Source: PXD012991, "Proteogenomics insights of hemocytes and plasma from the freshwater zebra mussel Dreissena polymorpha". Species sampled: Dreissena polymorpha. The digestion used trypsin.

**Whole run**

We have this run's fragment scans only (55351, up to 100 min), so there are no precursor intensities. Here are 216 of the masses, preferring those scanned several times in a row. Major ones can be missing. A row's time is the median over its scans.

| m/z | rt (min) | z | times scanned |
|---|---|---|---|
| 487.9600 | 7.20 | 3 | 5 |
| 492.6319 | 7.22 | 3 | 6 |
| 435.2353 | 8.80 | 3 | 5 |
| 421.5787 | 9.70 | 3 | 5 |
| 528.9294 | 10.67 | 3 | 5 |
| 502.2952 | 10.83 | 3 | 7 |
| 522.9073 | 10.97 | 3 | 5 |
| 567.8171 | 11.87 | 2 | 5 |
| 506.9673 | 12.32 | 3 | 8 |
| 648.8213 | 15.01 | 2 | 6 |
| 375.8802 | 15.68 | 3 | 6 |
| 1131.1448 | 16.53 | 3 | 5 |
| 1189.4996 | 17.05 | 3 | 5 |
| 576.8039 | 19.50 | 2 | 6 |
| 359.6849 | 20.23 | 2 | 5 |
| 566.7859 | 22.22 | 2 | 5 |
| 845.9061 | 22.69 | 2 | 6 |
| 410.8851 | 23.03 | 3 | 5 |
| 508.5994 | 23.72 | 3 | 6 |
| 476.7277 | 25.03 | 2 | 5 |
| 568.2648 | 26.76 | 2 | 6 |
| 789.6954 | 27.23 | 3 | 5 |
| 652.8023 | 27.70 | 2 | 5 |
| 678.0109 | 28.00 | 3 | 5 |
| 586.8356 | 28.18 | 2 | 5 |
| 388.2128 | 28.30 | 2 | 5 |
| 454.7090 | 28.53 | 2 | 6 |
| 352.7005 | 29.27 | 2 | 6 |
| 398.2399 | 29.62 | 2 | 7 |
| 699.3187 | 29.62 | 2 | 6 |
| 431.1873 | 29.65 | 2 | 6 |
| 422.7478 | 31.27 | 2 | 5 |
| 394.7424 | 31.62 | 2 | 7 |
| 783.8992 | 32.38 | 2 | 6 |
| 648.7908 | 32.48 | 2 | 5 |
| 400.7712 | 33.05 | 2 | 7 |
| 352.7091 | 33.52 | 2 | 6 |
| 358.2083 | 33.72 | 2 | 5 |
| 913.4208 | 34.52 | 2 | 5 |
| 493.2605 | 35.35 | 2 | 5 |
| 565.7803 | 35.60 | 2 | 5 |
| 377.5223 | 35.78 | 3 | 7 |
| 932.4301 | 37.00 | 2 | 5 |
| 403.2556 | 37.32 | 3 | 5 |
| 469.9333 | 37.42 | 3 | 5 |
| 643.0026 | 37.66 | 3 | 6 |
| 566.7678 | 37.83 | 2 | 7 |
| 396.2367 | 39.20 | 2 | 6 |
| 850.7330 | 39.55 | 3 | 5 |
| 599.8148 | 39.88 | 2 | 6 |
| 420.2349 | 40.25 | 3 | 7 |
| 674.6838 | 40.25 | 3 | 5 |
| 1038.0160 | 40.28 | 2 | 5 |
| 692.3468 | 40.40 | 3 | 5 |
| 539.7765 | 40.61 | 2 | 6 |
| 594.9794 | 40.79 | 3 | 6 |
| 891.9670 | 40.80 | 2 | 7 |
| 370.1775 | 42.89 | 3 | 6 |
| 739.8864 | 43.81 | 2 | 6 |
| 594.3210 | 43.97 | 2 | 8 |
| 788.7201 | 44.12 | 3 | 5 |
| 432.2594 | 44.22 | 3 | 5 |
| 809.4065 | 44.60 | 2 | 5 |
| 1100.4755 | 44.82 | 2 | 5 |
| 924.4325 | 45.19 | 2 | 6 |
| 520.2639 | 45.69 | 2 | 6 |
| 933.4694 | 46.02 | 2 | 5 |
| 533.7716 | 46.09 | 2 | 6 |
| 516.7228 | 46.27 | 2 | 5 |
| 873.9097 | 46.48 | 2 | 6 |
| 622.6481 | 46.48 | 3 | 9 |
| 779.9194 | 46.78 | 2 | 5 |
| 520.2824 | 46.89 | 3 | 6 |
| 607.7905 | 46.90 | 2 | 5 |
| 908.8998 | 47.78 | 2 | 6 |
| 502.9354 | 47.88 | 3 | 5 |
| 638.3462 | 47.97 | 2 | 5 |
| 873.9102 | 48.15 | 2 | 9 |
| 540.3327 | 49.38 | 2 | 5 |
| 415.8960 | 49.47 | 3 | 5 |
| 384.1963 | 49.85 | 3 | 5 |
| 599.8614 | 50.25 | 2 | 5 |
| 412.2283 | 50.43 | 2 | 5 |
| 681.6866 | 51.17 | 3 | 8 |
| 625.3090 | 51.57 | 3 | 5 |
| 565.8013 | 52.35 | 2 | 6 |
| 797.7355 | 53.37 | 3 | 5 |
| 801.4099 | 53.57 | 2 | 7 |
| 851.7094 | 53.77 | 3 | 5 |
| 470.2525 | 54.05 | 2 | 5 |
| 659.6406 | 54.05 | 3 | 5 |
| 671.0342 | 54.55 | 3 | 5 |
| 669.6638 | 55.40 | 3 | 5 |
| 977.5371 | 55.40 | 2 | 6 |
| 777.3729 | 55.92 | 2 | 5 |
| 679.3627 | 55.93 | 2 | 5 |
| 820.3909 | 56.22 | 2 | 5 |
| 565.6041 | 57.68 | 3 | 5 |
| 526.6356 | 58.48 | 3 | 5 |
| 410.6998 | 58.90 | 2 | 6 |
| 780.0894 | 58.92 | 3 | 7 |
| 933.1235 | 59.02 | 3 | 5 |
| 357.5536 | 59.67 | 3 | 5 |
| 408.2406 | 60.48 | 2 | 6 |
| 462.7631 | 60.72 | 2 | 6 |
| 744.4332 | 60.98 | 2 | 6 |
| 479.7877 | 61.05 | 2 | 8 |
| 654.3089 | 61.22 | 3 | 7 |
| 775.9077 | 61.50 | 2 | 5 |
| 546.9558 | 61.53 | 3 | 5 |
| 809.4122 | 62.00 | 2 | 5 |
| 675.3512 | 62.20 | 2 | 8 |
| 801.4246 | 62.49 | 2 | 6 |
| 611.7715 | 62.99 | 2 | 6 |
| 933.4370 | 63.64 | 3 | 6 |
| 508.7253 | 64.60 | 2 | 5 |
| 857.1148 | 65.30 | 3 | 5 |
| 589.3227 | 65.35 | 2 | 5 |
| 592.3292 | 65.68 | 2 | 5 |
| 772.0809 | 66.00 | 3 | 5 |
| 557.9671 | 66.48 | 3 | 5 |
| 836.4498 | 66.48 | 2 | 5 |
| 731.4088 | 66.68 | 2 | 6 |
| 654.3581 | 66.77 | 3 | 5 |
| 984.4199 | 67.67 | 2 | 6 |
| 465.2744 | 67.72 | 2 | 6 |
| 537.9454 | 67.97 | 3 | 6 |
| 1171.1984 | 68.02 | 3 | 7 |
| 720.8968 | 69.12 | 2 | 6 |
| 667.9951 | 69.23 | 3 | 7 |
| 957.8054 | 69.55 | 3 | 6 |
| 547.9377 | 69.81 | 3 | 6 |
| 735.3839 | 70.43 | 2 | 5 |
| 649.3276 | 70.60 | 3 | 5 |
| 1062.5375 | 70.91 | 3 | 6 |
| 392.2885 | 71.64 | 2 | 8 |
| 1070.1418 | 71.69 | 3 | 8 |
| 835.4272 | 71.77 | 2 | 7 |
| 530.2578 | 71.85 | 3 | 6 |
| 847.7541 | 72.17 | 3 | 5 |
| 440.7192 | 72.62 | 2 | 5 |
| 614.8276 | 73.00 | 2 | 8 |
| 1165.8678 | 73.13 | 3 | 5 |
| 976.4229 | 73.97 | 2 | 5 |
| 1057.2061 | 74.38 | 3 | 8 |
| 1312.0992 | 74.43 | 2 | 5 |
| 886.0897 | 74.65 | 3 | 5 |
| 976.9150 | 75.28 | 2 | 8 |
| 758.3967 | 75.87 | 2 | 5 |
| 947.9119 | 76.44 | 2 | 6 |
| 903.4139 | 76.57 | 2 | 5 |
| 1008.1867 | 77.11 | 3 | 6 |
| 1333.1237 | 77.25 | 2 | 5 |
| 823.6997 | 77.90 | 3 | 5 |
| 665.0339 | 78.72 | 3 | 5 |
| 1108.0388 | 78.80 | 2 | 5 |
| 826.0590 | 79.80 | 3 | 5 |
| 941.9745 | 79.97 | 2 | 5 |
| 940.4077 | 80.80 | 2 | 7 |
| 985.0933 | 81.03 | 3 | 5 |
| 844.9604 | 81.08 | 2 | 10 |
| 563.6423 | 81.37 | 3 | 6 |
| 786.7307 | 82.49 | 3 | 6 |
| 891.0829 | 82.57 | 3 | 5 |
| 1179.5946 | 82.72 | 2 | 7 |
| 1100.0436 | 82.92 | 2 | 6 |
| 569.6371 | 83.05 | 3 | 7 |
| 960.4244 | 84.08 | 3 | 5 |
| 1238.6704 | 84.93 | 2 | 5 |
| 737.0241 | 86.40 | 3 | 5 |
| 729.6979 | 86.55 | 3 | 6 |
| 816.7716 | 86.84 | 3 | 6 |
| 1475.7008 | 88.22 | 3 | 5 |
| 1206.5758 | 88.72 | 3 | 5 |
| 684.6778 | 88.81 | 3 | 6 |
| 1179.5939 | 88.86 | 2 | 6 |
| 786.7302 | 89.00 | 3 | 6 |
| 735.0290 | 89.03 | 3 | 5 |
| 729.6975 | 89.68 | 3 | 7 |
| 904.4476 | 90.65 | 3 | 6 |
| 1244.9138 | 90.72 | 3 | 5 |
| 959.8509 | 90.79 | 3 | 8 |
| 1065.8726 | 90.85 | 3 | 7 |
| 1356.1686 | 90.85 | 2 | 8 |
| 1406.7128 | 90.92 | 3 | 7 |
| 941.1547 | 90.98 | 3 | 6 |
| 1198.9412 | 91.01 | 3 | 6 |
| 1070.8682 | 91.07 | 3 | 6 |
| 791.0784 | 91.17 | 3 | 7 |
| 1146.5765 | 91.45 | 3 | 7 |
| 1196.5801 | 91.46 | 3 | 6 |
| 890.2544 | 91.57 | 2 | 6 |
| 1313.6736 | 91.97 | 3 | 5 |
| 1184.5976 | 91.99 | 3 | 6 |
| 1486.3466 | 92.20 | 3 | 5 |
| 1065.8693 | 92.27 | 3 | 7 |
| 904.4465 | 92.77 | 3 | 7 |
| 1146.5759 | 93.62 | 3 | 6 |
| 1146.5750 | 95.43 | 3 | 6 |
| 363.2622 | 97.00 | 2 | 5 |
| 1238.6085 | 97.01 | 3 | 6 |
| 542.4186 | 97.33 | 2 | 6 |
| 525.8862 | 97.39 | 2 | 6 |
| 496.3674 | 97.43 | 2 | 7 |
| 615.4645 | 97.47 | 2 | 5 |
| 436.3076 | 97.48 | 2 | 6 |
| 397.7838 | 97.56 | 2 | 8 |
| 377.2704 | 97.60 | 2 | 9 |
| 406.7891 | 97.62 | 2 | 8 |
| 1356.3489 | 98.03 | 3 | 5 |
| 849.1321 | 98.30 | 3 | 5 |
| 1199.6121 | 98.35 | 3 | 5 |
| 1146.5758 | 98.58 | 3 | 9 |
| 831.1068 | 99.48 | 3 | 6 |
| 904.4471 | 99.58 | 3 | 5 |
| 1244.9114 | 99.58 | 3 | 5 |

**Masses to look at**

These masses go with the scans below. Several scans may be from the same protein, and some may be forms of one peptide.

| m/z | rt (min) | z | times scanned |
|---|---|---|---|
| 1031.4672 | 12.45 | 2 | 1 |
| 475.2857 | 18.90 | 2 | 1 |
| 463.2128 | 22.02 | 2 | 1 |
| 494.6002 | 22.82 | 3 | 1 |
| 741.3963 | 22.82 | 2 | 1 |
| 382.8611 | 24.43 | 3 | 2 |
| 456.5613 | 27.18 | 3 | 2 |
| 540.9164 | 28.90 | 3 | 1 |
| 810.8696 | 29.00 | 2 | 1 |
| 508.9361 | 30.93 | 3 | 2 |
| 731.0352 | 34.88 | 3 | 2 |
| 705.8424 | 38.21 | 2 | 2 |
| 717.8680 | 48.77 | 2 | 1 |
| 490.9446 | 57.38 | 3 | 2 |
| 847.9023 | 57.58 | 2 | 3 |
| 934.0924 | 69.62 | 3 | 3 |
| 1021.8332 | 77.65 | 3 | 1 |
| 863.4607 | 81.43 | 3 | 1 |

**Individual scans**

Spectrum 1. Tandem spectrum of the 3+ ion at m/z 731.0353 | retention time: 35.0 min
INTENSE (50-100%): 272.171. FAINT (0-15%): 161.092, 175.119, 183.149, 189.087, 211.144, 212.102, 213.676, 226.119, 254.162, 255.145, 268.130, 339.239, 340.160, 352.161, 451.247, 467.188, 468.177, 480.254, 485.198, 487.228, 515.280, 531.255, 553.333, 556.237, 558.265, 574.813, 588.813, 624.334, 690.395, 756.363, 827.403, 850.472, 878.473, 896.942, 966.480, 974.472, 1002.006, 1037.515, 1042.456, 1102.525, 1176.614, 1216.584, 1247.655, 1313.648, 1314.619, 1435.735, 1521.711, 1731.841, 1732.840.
Peak annotations: 175.119 (y1), 272.171 (y2), 531.255 (y5), 756.363 (y7), 827.403 (y8), 974.472 (y9), 1102.525 (y10), 1216.584 (y11), 896.942 (y16^2+), 1002.006 (y18^2+), 189.087 (b2), 878.473 (b8), 1435.735 (b13), 254.162 (y2-H2O), 255.145 (y2-NH3), 268.130 (b3-H2O), 161.092 (a2), 183.149 (int. PI-CO), 211.144 (int. PI), 212.102 (int. PN), 226.119 (int. PQ), 339.239 (int. PIK), 340.160 (int. PNQ), 352.161 (int. VDH), 480.254 (int. KVDH), 485.198 (int. PQGSD), 487.228 (int. PNQF), 553.333 (int. PIKVD), 558.265 (int. PNQFA), 690.395 (int. PIKVDH)
Likeliest peptide: STPIKVDHPNQFAPQGSDPR
P(correct): 99%
Source protein: Class II aldolase/adducin N-terminal domain-containing protein (DPMN_165753, A0A9D4ITJ5)

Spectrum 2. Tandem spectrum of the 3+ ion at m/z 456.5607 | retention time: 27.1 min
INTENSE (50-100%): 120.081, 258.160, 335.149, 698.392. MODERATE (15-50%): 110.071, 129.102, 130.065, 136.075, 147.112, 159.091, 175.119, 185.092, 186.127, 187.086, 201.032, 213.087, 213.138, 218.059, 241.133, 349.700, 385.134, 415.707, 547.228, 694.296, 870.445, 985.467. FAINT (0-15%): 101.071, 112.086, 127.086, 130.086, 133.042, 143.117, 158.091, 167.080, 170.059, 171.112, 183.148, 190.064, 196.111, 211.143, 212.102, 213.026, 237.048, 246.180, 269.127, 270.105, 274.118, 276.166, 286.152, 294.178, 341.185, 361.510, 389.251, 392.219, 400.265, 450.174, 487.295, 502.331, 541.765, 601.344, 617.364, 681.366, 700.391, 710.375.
Peak annotations: 175.119 (y1), 400.265 (y3), 487.295 (y4), 601.344 (y5), 698.392 (y6), 349.700 (y6^2+), 870.445 (y8), 985.467 (y9), 541.765 (y10^2+), 361.510 (y10^3+), 286.152 (b2), 158.091 (y1-NH3), 681.366 (y6-NH3), 341.185 (y6-NH3^2+), 258.160 (a2), 270.105 (int. PDG), 385.134 (int. PDGD), 112.086 (imm(R-NH3)), 159.091 (imm(W))
Likeliest peptide: WVPDGDPNSPKR
P(correct): 99%
Source protein: Class II aldolase/adducin N-terminal domain-containing protein (DPMN_165753, A0A9D4ITJ5)

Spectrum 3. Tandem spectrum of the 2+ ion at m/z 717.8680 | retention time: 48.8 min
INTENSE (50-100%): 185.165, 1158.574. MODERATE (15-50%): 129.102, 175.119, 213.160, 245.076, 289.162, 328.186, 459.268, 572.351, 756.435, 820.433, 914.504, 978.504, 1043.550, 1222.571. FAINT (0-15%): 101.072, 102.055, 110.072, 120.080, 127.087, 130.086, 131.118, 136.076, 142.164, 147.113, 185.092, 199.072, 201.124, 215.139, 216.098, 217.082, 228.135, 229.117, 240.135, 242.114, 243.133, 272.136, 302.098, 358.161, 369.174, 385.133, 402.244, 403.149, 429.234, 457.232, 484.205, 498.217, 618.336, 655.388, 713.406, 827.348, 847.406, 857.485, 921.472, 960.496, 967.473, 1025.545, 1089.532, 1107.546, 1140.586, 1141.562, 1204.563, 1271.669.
Peak annotations: 175.119 (y1), 289.162 (y2), 402.244 (y3), 459.268 (y4), 572.351 (y5), 820.433 (y7), 978.504 (y9), 1107.546 (y10), 1222.571 (y11), 213.160 (b2), 328.186 (b3), 457.232 (b4), 272.136 (y2-NH3), 655.388 (y6-CH4SO), 756.435 (y7-CH4SO), 857.485 (y8-CH4SO), 914.504 (y9-CH4SO), 960.496 (y9-H2O), 1043.550 (y10-CH4SO), 1089.532 (y10-H2O), 1158.574 (y11-CH4SO), 1204.563 (y11-H2O), 185.165 (a2), 429.234 (a4), 201.124 (int. LD-CO), 217.082 (int. DE-CO), 228.135 (int. IN), 229.117 (int. LD), 245.076 (int. DE), 302.098 (int. DEG), 358.161 (int. LDE), 403.149 (int. DEGT), 102.055 (imm(E))
Likeliest peptide: VLDEGTTM(ox)LGINR
P(correct): 99%
Source protein: Class II aldolase/adducin N-terminal domain-containing protein (DPMN_165753, A0A9D4ITJ5)

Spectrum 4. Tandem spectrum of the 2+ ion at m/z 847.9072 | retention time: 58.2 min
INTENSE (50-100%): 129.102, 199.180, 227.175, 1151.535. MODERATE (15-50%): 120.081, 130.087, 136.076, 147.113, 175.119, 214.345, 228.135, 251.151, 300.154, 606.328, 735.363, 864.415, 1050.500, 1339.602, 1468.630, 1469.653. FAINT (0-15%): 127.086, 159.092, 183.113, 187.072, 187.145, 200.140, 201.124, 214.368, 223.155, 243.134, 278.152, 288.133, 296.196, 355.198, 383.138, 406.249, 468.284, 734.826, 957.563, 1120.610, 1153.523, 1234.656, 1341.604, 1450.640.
Peak annotations: 147.113 (y1), 278.152 (y2), 406.249 (y3), 606.328 (y5), 735.363 (y6), 864.415 (y7), 1050.500 (y8), 1151.535 (y9), 1339.602 (y11), 1468.630 (y12), 734.826 (y12^2+), 227.175 (b2), 129.102 (y1-H2O), 130.087 (y1-NH3), 1450.640 (y12-H2O), 199.180 (a2), 187.072 (int. EG), 243.134 (int. LE), 288.133 (int. TW), 300.154 (int. LEG), 159.092 (imm(W))
Likeliest peptide: ILEGMTWEEAEKMK
P(correct): 99%
Source protein: Class II aldolase/adducin N-terminal domain-containing protein (DPMN_165753, A0A9D4ITJ5)

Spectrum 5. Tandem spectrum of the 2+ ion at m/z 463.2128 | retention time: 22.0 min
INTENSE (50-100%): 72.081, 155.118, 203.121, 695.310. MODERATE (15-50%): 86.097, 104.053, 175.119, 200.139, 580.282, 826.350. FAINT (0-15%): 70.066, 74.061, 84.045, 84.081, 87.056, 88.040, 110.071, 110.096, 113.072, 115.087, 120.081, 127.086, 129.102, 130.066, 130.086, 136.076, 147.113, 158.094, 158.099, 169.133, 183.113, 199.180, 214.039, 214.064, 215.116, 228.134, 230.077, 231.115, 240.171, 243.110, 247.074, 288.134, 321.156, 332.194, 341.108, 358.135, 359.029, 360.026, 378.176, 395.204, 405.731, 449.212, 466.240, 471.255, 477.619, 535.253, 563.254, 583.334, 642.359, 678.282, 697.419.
Peak annotations: 175.119 (y1), 395.204 (y3), 466.240 (y4), 580.282 (y5), 695.310 (y6), 826.350 (y7), 231.115 (b2), 158.094 (y1-NH3), 321.156 (y2-NH3), 378.176 (y3-NH3), 449.212 (y4-NH3), 563.254 (y5-NH3), 678.282 (y6-NH3), 203.121 (a2), 230.077 (int. DN), 243.110 (int. NAG), 247.074 (int. MD), 358.135 (int. DNAG), 72.081 (imm(V)), 87.056 (imm(N)), 88.040 (imm(D)), 104.053 (imm(M)), 136.076 (imm(Y))
Likeliest peptide: VMDNAGYR
P(correct): 99%
Source protein: Class II aldolase/adducin N-terminal domain-containing protein (DPMN_165753, A0A9D4ITJ5)

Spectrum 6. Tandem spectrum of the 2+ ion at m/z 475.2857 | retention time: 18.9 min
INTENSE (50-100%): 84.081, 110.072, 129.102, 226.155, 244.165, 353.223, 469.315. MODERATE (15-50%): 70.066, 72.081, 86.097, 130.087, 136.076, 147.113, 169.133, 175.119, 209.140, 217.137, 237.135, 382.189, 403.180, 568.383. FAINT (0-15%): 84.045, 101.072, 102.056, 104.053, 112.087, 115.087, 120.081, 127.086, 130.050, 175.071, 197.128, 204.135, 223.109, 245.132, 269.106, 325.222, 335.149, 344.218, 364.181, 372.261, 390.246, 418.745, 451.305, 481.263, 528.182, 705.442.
Peak annotations: 147.113 (y1), 244.165 (y2), 372.261 (y3), 469.315 (y4), 568.383 (y5), 705.442 (y6), 353.223 (y6^2+), 418.745 (y7^2+), 245.132 (b2), 382.189 (b3), 481.263 (b4), 129.102 (y1-H2O), 130.087 (y1-NH3), 226.155 (y2-H2O), 451.305 (y4-H2O), 364.181 (b3-H2O), 217.137 (a2), 169.133 (int. VP-CO), 197.128 (int. VP), 209.140 (int. HV-CO), 237.135 (int. HV), 269.106 (int. MH), 325.222 (int. VPK), 70.066 (imm(P)), 72.081 (imm(V)), 84.081 (imm(K-NH3)), 86.097 (imm(L/I)), 104.053 (imm(M)), 110.072 (imm(H))
Likeliest peptide: LMHVPKPK
P(correct): 99%
Source protein: Ribosomal protein (DPMN_054621, A0A9D4CQ79)

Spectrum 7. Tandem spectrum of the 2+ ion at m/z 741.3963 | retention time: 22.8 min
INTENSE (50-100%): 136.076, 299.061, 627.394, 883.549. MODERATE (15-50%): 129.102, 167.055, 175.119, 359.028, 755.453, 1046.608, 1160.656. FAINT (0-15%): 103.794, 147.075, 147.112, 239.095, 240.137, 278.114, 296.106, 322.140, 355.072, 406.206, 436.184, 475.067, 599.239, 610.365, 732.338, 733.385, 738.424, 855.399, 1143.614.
Peak annotations: 175.119 (y1), 627.394 (y5), 755.453 (y6), 883.549 (y7), 1046.608 (y8), 1160.656 (y9), 322.140 (b3), 436.184 (b4), 855.399 (b7), 610.365 (y5-NH3), 738.424 (y6-NH3), 278.114 (int. YN), 406.206 (int. NYK), 136.076 (imm(Y))
Likeliest peptide: TGYNYKQPNLKR
P(correct): 99%
Source protein: Class II aldolase/adducin N-terminal domain-containing protein (DPMN_165753, A0A9D4ITJ5)

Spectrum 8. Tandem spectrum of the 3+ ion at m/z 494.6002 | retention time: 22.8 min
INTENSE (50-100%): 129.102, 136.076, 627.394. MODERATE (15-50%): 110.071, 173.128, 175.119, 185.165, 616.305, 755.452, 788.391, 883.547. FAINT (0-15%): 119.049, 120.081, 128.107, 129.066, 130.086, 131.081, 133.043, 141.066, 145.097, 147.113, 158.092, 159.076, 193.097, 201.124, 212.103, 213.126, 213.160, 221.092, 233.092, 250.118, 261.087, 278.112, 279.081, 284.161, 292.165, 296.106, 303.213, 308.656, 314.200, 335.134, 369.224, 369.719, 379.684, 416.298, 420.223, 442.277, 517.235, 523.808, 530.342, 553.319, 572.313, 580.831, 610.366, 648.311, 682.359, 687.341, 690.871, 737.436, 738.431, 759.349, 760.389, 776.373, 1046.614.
The same neutral mass as scan 7, at another charge and at about the same time. The peaks in common include that scan's y1, y5, y6, y7 and y8.
Peak annotations: 175.119 (y1), 303.213 (y2), 416.298 (y3), 530.342 (y4), 627.394 (y5), 314.200 (y5^2+), 755.452 (y6), 883.547 (y7), 442.277 (y7^2+), 1046.614 (y8), 523.808 (y8^2+), 580.831 (y9^2+), 690.871 (y11^2+), 159.076 (b2), 158.092 (y1-NH3), 610.366 (y5-NH3), 738.431 (y6-NH3), 369.719 (y6-NH3^2+), 572.313 (y9-NH3^2+), 682.359 (y11-NH3^2+), 141.066 (b2-H2O), 131.081 (a2), 193.097 (int. GY-CO), 212.103 (int. PN), 221.092 (int. GY), 250.118 (int. YN-CO), 278.112 (int. YN), 292.165 (int. YK), 335.134 (int. GYN), 420.223 (int. YKQ), 136.076 (imm(Y))
Likeliest peptide: TGYNYKQPNLKR
P(correct): 99%
Source protein: Class II aldolase/adducin N-terminal domain-containing protein (DPMN_165753, A0A9D4ITJ5)

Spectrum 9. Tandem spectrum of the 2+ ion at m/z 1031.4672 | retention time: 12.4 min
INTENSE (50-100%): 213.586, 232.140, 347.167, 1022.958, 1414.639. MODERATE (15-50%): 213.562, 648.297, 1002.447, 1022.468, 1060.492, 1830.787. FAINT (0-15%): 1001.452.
Peak annotations: 232.140 (y2), 347.167 (y3), 648.297 (y6), 1002.447 (y10), 1060.492 (b9), 1414.639 (b13), 1830.787 (b17), 1022.468 (precursor-H2O^2+), 1022.958 (precursor-NH3^2+)
Likeliest peptide: VQHRGEESHPAADVSDDGR
P(correct): 60%
Source protein: Class II aldolase/adducin N-terminal domain-containing protein (DPMN_165753, A0A9D4ITJ5), if the peptide is right

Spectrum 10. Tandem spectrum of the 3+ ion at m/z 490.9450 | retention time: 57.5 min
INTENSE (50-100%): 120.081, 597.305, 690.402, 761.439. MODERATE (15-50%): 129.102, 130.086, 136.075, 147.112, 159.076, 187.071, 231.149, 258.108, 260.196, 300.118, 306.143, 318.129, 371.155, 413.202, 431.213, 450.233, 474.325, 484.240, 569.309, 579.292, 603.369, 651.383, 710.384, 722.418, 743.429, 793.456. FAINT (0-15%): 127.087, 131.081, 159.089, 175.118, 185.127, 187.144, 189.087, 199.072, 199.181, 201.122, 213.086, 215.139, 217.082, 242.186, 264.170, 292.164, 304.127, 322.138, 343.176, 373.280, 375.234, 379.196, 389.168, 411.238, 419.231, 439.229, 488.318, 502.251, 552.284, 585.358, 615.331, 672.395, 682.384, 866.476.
Peak annotations: 147.112 (y1), 260.196 (y2), 373.280 (y3), 187.144 (y3^2+), 474.325 (y4), 603.369 (y5), 690.402 (y6), 761.439 (y7), 292.164 (b2), 379.196 (b3), 450.233 (b4), 597.305 (b5), 710.384 (b6), 129.102 (y1-H2O), 130.086 (y1-NH3), 242.186 (y2-H2O), 585.358 (y5-H2O), 672.395 (y6-H2O), 743.429 (y7-H2O), 579.292 (b5-H2O), 264.170 (a2), 569.309 (a5), 131.081 (int. SA-CO), 159.076 (int. SA), 185.127 (int. LA), 189.087 (int. SE-CO), 199.072 (int. SE-H2O), 215.139 (int. TL), 217.082 (int. SE), 300.118 (int. SET-H2O), 304.127 (int. YSA-H2O), 306.143 (int. SAF), 318.129 (int. SET), 322.138 (int. YSA), 389.168 (int. ASET), 431.213 (int. SETL), 120.081 (imm(F)), 136.075 (imm(Y))
Likeliest peptide: KYSAFLASETLIK
P(correct): 99%
Source protein: Ribosomal protein (DPMN_054621, A0A9D4CQ79)

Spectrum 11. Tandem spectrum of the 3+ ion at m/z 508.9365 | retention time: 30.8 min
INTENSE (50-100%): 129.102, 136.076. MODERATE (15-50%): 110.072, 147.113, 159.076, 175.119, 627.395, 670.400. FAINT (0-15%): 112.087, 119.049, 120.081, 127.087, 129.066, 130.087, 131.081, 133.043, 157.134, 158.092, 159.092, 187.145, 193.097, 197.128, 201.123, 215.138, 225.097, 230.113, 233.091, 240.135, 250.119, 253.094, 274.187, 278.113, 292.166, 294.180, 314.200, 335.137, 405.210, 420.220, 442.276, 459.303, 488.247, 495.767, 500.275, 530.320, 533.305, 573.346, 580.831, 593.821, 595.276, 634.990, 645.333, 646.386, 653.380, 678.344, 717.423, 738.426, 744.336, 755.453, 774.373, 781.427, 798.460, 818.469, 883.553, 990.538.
Relative to scan 8, the neutral mass is about 43.01 Da heavier. Shared peaks include scan 8's b2 and y1. Moved by the same mass: that scan's y3 to 459.303, y4 to 573.346, y5 to 670.400, y6 to 798.460.
Peak annotations: 175.119 (y1), 459.303 (y3), 573.346 (y4), 670.400 (y5), 798.460 (y6), 159.076 (b2), 158.092 (y1-NH3), 442.276 (y3-NH3), 781.427 (y6-NH3), 593.821 (y9-NH3^2+), 131.081 (a2), 335.137 (int. GYN), 112.087 (imm(R-NH3)), 136.076 (imm(Y))
Likeliest peptide: TGYNYKQPNLK(carb)R
P(correct): 85%
Source protein: Class II aldolase/adducin N-terminal domain-containing protein (DPMN_165753, A0A9D4ITJ5)

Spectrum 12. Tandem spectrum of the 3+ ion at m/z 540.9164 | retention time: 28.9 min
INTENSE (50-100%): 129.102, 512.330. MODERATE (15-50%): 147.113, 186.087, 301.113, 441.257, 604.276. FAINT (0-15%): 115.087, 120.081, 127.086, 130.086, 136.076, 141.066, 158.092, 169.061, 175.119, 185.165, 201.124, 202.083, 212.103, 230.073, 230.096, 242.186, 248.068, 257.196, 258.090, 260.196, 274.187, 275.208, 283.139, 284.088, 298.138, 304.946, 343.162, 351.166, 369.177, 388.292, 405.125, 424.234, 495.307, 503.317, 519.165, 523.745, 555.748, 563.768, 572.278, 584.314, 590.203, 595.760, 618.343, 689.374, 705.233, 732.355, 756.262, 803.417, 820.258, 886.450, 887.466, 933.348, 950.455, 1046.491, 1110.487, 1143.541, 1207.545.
Peak annotations: 147.113 (y1), 275.208 (y2), 388.292 (y3), 503.317 (y4), 618.343 (y5), 689.374 (y6), 803.417 (y7), 950.455 (y8), 1110.487 (y9), 555.748 (y9^2+), 1207.545 (y10), 604.276 (y10^2+), 186.087 (b2), 301.113 (b3), 129.102 (y1-H2O), 130.086 (y1-NH3), 257.196 (y2-H2O), 1046.491 (y9-CH4SO), 1143.541 (y10-CH4SO), 572.278 (y10-CH4SO^2+), 595.760 (y10-NH3^2+), 169.061 (b2-NH3), 284.088 (b3-NH3), 158.092 (a2), 343.162 (int. NDL), 405.125 (int. PC(cam)M(ox)), 519.165 (int. PC(cam)M(ox)N), 590.203 (int. PC(cam)M(ox)NA), 705.233 (int. PC(cam)M(ox)NAD)
Likeliest peptide: ANDLPC(cam)M(ox)NADDLKK
P(correct): 99%
Source protein: Ribosomal protein (DPMN_054621, A0A9D4CQ79)

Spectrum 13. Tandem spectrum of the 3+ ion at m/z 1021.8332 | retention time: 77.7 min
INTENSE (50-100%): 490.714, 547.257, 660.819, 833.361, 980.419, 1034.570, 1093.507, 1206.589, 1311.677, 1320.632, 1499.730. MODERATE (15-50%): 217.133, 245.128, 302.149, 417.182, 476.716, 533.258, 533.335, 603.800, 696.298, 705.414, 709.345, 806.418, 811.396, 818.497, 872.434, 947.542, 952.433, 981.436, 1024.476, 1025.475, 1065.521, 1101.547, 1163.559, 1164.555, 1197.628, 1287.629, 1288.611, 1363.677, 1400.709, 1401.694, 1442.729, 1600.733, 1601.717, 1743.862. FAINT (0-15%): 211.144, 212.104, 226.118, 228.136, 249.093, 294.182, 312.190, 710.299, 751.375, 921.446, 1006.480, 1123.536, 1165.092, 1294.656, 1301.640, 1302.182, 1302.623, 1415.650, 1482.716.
Peak annotations: 533.335 (y5), 705.414 (y7), 818.497 (y8), 947.542 (y9), 1034.570 (y10), 1197.628 (y11), 1311.677 (y12), 1442.729 (y13), 1499.730 (y14), 1743.862 (y16), 872.434 (y16^2+), 1482.716 (y26^2+), 696.298 (b6), 833.361 (b7), 417.182 (b7^2+), 980.419 (b8), 490.714 (b8^2+), 1093.507 (b9), 547.257 (b9^2+), 1206.589 (b10), 603.800 (b10^2+), 1320.632 (b11), 660.819 (b11^2+), 709.345 (b12^2+), 811.396 (b14^2+), 1294.656 (y12-NH3), 1302.623 (b11-H2O), 952.433 (a8), 212.104 (int. NP), 217.133 (int. PF-CO), 228.136 (int. IN), 245.128 (int. PF), 302.149 (int. PFG), 710.299 (int. PFGMNY)
Likeliest peptide: VSQDHEHFLINPFGMNYSEITASSLVK
P(correct): 99%
Source protein: Class II aldolase/adducin N-terminal domain-containing protein (DPMN_165753, A0A9D4ITJ5)

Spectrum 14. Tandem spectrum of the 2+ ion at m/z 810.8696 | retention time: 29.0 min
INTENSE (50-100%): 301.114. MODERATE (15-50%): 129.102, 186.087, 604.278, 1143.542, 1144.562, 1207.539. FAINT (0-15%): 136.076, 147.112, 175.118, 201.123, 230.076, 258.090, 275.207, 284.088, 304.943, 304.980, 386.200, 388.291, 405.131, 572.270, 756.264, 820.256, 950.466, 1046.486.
Same neutral mass as scan 12, in a different charge state and at about the same time. The peaks in common include that scan's b2, b3, y1, y2, y3, y8, y10 and y10^2+.
Peak annotations: 147.112 (y1), 275.207 (y2), 388.291 (y3), 950.466 (y8), 1207.539 (y10), 604.278 (y10^2+), 186.087 (b2), 301.114 (b3), 129.102 (y1-H2O), 1046.486 (y9-CH4SO), 1143.542 (y10-CH4SO), 284.088 (b3-NH3), 230.076 (int. ND), 258.090 (int. PC(cam))
Likeliest peptide: ANDLPC(cam)M(ox)NADDLKK
P(correct): 99%
Source protein: Ribosomal protein (DPMN_054621, A0A9D4CQ79)

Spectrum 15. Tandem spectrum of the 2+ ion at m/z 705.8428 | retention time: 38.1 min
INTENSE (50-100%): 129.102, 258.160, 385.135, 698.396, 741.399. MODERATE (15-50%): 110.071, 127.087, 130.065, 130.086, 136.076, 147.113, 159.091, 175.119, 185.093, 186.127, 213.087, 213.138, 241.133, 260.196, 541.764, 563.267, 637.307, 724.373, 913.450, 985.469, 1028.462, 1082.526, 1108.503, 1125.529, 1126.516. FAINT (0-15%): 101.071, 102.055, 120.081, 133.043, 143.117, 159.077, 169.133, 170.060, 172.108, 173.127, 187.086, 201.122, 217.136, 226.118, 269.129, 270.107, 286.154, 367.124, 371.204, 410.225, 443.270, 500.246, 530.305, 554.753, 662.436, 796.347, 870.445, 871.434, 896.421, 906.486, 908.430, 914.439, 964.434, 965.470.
Compared with scan 2, this peptide measures about 43.01 Da heavier. Shared peaks include that scan's b2 and y1. Moved by the same mass, divided by the ion's charge: scan 2's y3 to 443.270, y4 to 530.305, y6 to 741.399, y6^2+ to 371.204, y8 to 913.450.
Peak annotations: 175.119 (y1), 443.270 (y3), 530.305 (y4), 741.399 (y6), 371.204 (y6^2+), 913.450 (y8), 1125.529 (y10), 563.267 (y10^2+), 286.154 (b2), 724.373 (y6-NH3), 896.421 (y8-NH3), 1108.503 (y10-NH3), 554.753 (y10-NH3^2+), 258.160 (a2), 270.107 (int. PDG), 385.135 (int. PDGD), 159.091 (imm(W))
Likeliest peptide: WVPDGDPNSPK(carb)R
P(correct): 90%
Source protein: Class II aldolase/adducin N-terminal domain-containing protein (DPMN_165753, A0A9D4ITJ5)

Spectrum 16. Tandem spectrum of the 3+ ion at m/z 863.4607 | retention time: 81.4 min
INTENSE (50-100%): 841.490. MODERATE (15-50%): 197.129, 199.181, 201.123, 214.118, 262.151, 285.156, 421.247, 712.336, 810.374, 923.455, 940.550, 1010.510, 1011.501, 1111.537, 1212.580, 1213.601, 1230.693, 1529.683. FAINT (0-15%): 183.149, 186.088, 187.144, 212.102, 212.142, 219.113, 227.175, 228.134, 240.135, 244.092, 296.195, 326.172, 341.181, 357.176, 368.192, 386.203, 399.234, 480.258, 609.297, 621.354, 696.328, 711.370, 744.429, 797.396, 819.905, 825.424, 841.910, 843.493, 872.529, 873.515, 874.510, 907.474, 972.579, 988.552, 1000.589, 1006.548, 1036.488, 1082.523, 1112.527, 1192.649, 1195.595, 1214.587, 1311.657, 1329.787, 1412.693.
Peak annotations: 480.258 (y4), 609.297 (y5), 696.328 (y6), 810.374 (y7), 923.455 (y8), 1111.537 (y10), 1212.580 (y11), 1311.657 (y12), 1412.693 (y13), 214.118 (b2), 285.156 (b3), 386.203 (b4), 711.370 (b7), 907.474 (b9), 1006.548 (b10), 368.192 (b4-H2O), 988.552 (b10-H2O), 296.195 (int. PVV), 326.172 (int. PVE)
Likeliest peptide: VNATPVEPVVVATVTTSLNSEASFR
P(correct): 99%
Source protein: Class II aldolase/adducin N-terminal domain-containing protein (DPMN_165753, A0A9D4ITJ5)

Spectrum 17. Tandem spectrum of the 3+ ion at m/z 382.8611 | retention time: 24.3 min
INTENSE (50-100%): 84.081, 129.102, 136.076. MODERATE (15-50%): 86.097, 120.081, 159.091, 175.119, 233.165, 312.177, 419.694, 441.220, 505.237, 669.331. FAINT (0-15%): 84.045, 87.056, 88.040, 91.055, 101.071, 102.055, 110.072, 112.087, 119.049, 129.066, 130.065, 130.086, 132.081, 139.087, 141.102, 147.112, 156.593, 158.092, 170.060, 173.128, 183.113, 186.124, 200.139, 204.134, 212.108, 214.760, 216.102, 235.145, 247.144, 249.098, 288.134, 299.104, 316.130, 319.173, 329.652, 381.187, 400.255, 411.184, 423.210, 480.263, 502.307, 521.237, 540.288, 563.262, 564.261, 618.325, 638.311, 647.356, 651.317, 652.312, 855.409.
Peak annotations: 175.119 (y1), 312.177 (y2), 156.593 (y2^2+), 441.220 (y3), 540.288 (y4), 669.331 (y5), 855.409 (y6), 158.092 (y1-NH3), 423.210 (y3-H2O), 212.108 (y3-H2O^2+), 651.317 (y5-H2O), 419.694 (y6-NH3^2+), 84.045 (imm(E-H2O)), 84.081 (imm(K-NH3)), 102.055 (imm(E)), 110.072 (imm(H)), 112.087 (imm(R-NH3)), 136.076 (imm(Y)), 159.091 (imm(W))
Likeliest peptide: YKWEVEHR
P(correct): 99%
Source protein: Class II aldolase/adducin N-terminal domain-containing protein (DPMN_165753, A0A9D4ITJ5)

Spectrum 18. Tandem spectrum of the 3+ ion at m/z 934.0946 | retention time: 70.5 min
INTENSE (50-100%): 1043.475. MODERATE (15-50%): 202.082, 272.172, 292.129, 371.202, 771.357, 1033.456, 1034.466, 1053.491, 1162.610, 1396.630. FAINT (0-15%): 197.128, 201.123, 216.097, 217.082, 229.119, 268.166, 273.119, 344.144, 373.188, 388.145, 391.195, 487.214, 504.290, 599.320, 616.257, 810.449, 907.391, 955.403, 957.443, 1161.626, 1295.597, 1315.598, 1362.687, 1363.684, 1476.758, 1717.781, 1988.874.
Peak annotations: 371.202 (y3), 599.320 (y5), 771.357 (y7), 1033.456 (y9), 1295.597 (y11), 1396.630 (y12), 1717.781 (y15), 1988.874 (y18), 1043.475 (y19^2+), 202.082 (b2), 273.119 (b3), 388.145 (b4), 487.214 (b5), 616.257 (b6), 1034.466 (y19-H2O^2+), 197.128 (int. VP), 201.123 (int. VE-CO), 229.119 (int. VE), 344.144 (int. DVE)
Likeliest peptide: SNADVEVPPSSSSFTYVFDGDVEHSK
P(correct): 99%
Source protein: Class II aldolase/adducin N-terminal domain-containing protein (DPMN_165753, A0A9D4ITJ5)

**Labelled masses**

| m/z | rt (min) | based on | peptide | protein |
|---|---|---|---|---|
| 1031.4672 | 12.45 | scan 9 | VQHRGEESHPAADVSDDGR (uncertain) | Class II aldolase/adducin N-terminal domain-containing protein (A0A9D4ITJ5), if the peptide is right |
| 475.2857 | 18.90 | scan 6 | LMHVPKPK | Ribosomal protein (A0A9D4CQ79) |
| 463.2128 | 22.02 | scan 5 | VMDNAGYR | Class II aldolase/adducin N-terminal domain-containing protein (A0A9D4ITJ5) |
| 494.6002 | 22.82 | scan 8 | TGYNYKQPNLKR | Class II aldolase/adducin N-terminal domain-containing protein (A0A9D4ITJ5) |
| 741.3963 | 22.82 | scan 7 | TGYNYKQPNLKR | Class II aldolase/adducin N-terminal domain-containing protein (A0A9D4ITJ5) |
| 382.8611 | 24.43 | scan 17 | YKWEVEHR | Class II aldolase/adducin N-terminal domain-containing protein (A0A9D4ITJ5) |
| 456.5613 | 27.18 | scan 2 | WVPDGDPNSPKR | Class II aldolase/adducin N-terminal domain-containing protein (A0A9D4ITJ5) |
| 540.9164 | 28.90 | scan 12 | ANDLPC(cam)M(ox)NADDLKK | Ribosomal protein (A0A9D4CQ79) |
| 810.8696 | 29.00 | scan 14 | ANDLPC(cam)M(ox)NADDLKK | Ribosomal protein (A0A9D4CQ79) |
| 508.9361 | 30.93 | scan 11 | TGYNYKQPNLK(carb)R | Class II aldolase/adducin N-terminal domain-containing protein (A0A9D4ITJ5) |
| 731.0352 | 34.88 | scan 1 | STPIKVDHPNQFAPQGSDPR | Class II aldolase/adducin N-terminal domain-containing protein (A0A9D4ITJ5) |
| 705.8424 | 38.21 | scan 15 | WVPDGDPNSPK(carb)R | Class II aldolase/adducin N-terminal domain-containing protein (A0A9D4ITJ5) |
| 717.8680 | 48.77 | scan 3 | VLDEGTTM(ox)LGINR | Class II aldolase/adducin N-terminal domain-containing protein (A0A9D4ITJ5) |
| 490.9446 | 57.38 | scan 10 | KYSAFLASETLIK | Ribosomal protein (A0A9D4CQ79) |
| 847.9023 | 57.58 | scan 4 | ILEGMTWEEAEKMK | Class II aldolase/adducin N-terminal domain-containing protein (A0A9D4ITJ5) |
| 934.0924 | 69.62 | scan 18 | SNADVEVPPSSSSFTYVFDGDVEHSK | Class II aldolase/adducin N-terminal domain-containing protein (A0A9D4ITJ5) |
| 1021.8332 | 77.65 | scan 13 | VSQDHEHFLINPFGMNYSEITASSLVK | Class II aldolase/adducin N-terminal domain-containing protein (A0A9D4ITJ5) |
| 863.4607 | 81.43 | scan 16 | VNATPVEPVVVATVTTSLNSEASFR | Class II aldolase/adducin N-terminal domain-containing protein (A0A9D4ITJ5) |

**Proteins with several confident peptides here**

- Scans 1, 2, 3, 4, 5, 7, 8, 11, 13, 15, 16, 17 and 18: 10 peptides of Class II aldolase/adducin N-terminal domain-containing protein (DPMN_165753, A0A9D4ITJ5). These scans cover residues 3-29, 36-48, 211-230, 237-262, 308-339, 365-378, 438-445 and 501-525 of its 685 residues. Scan 9 may belong here too.
- Scans 6, 10, 12 and 14: 3 peptides of Ribosomal protein (DPMN_054621, A0A9D4CQ79). These scans cover residues 50-57, 74-87 and 101-113 of its 212 residues.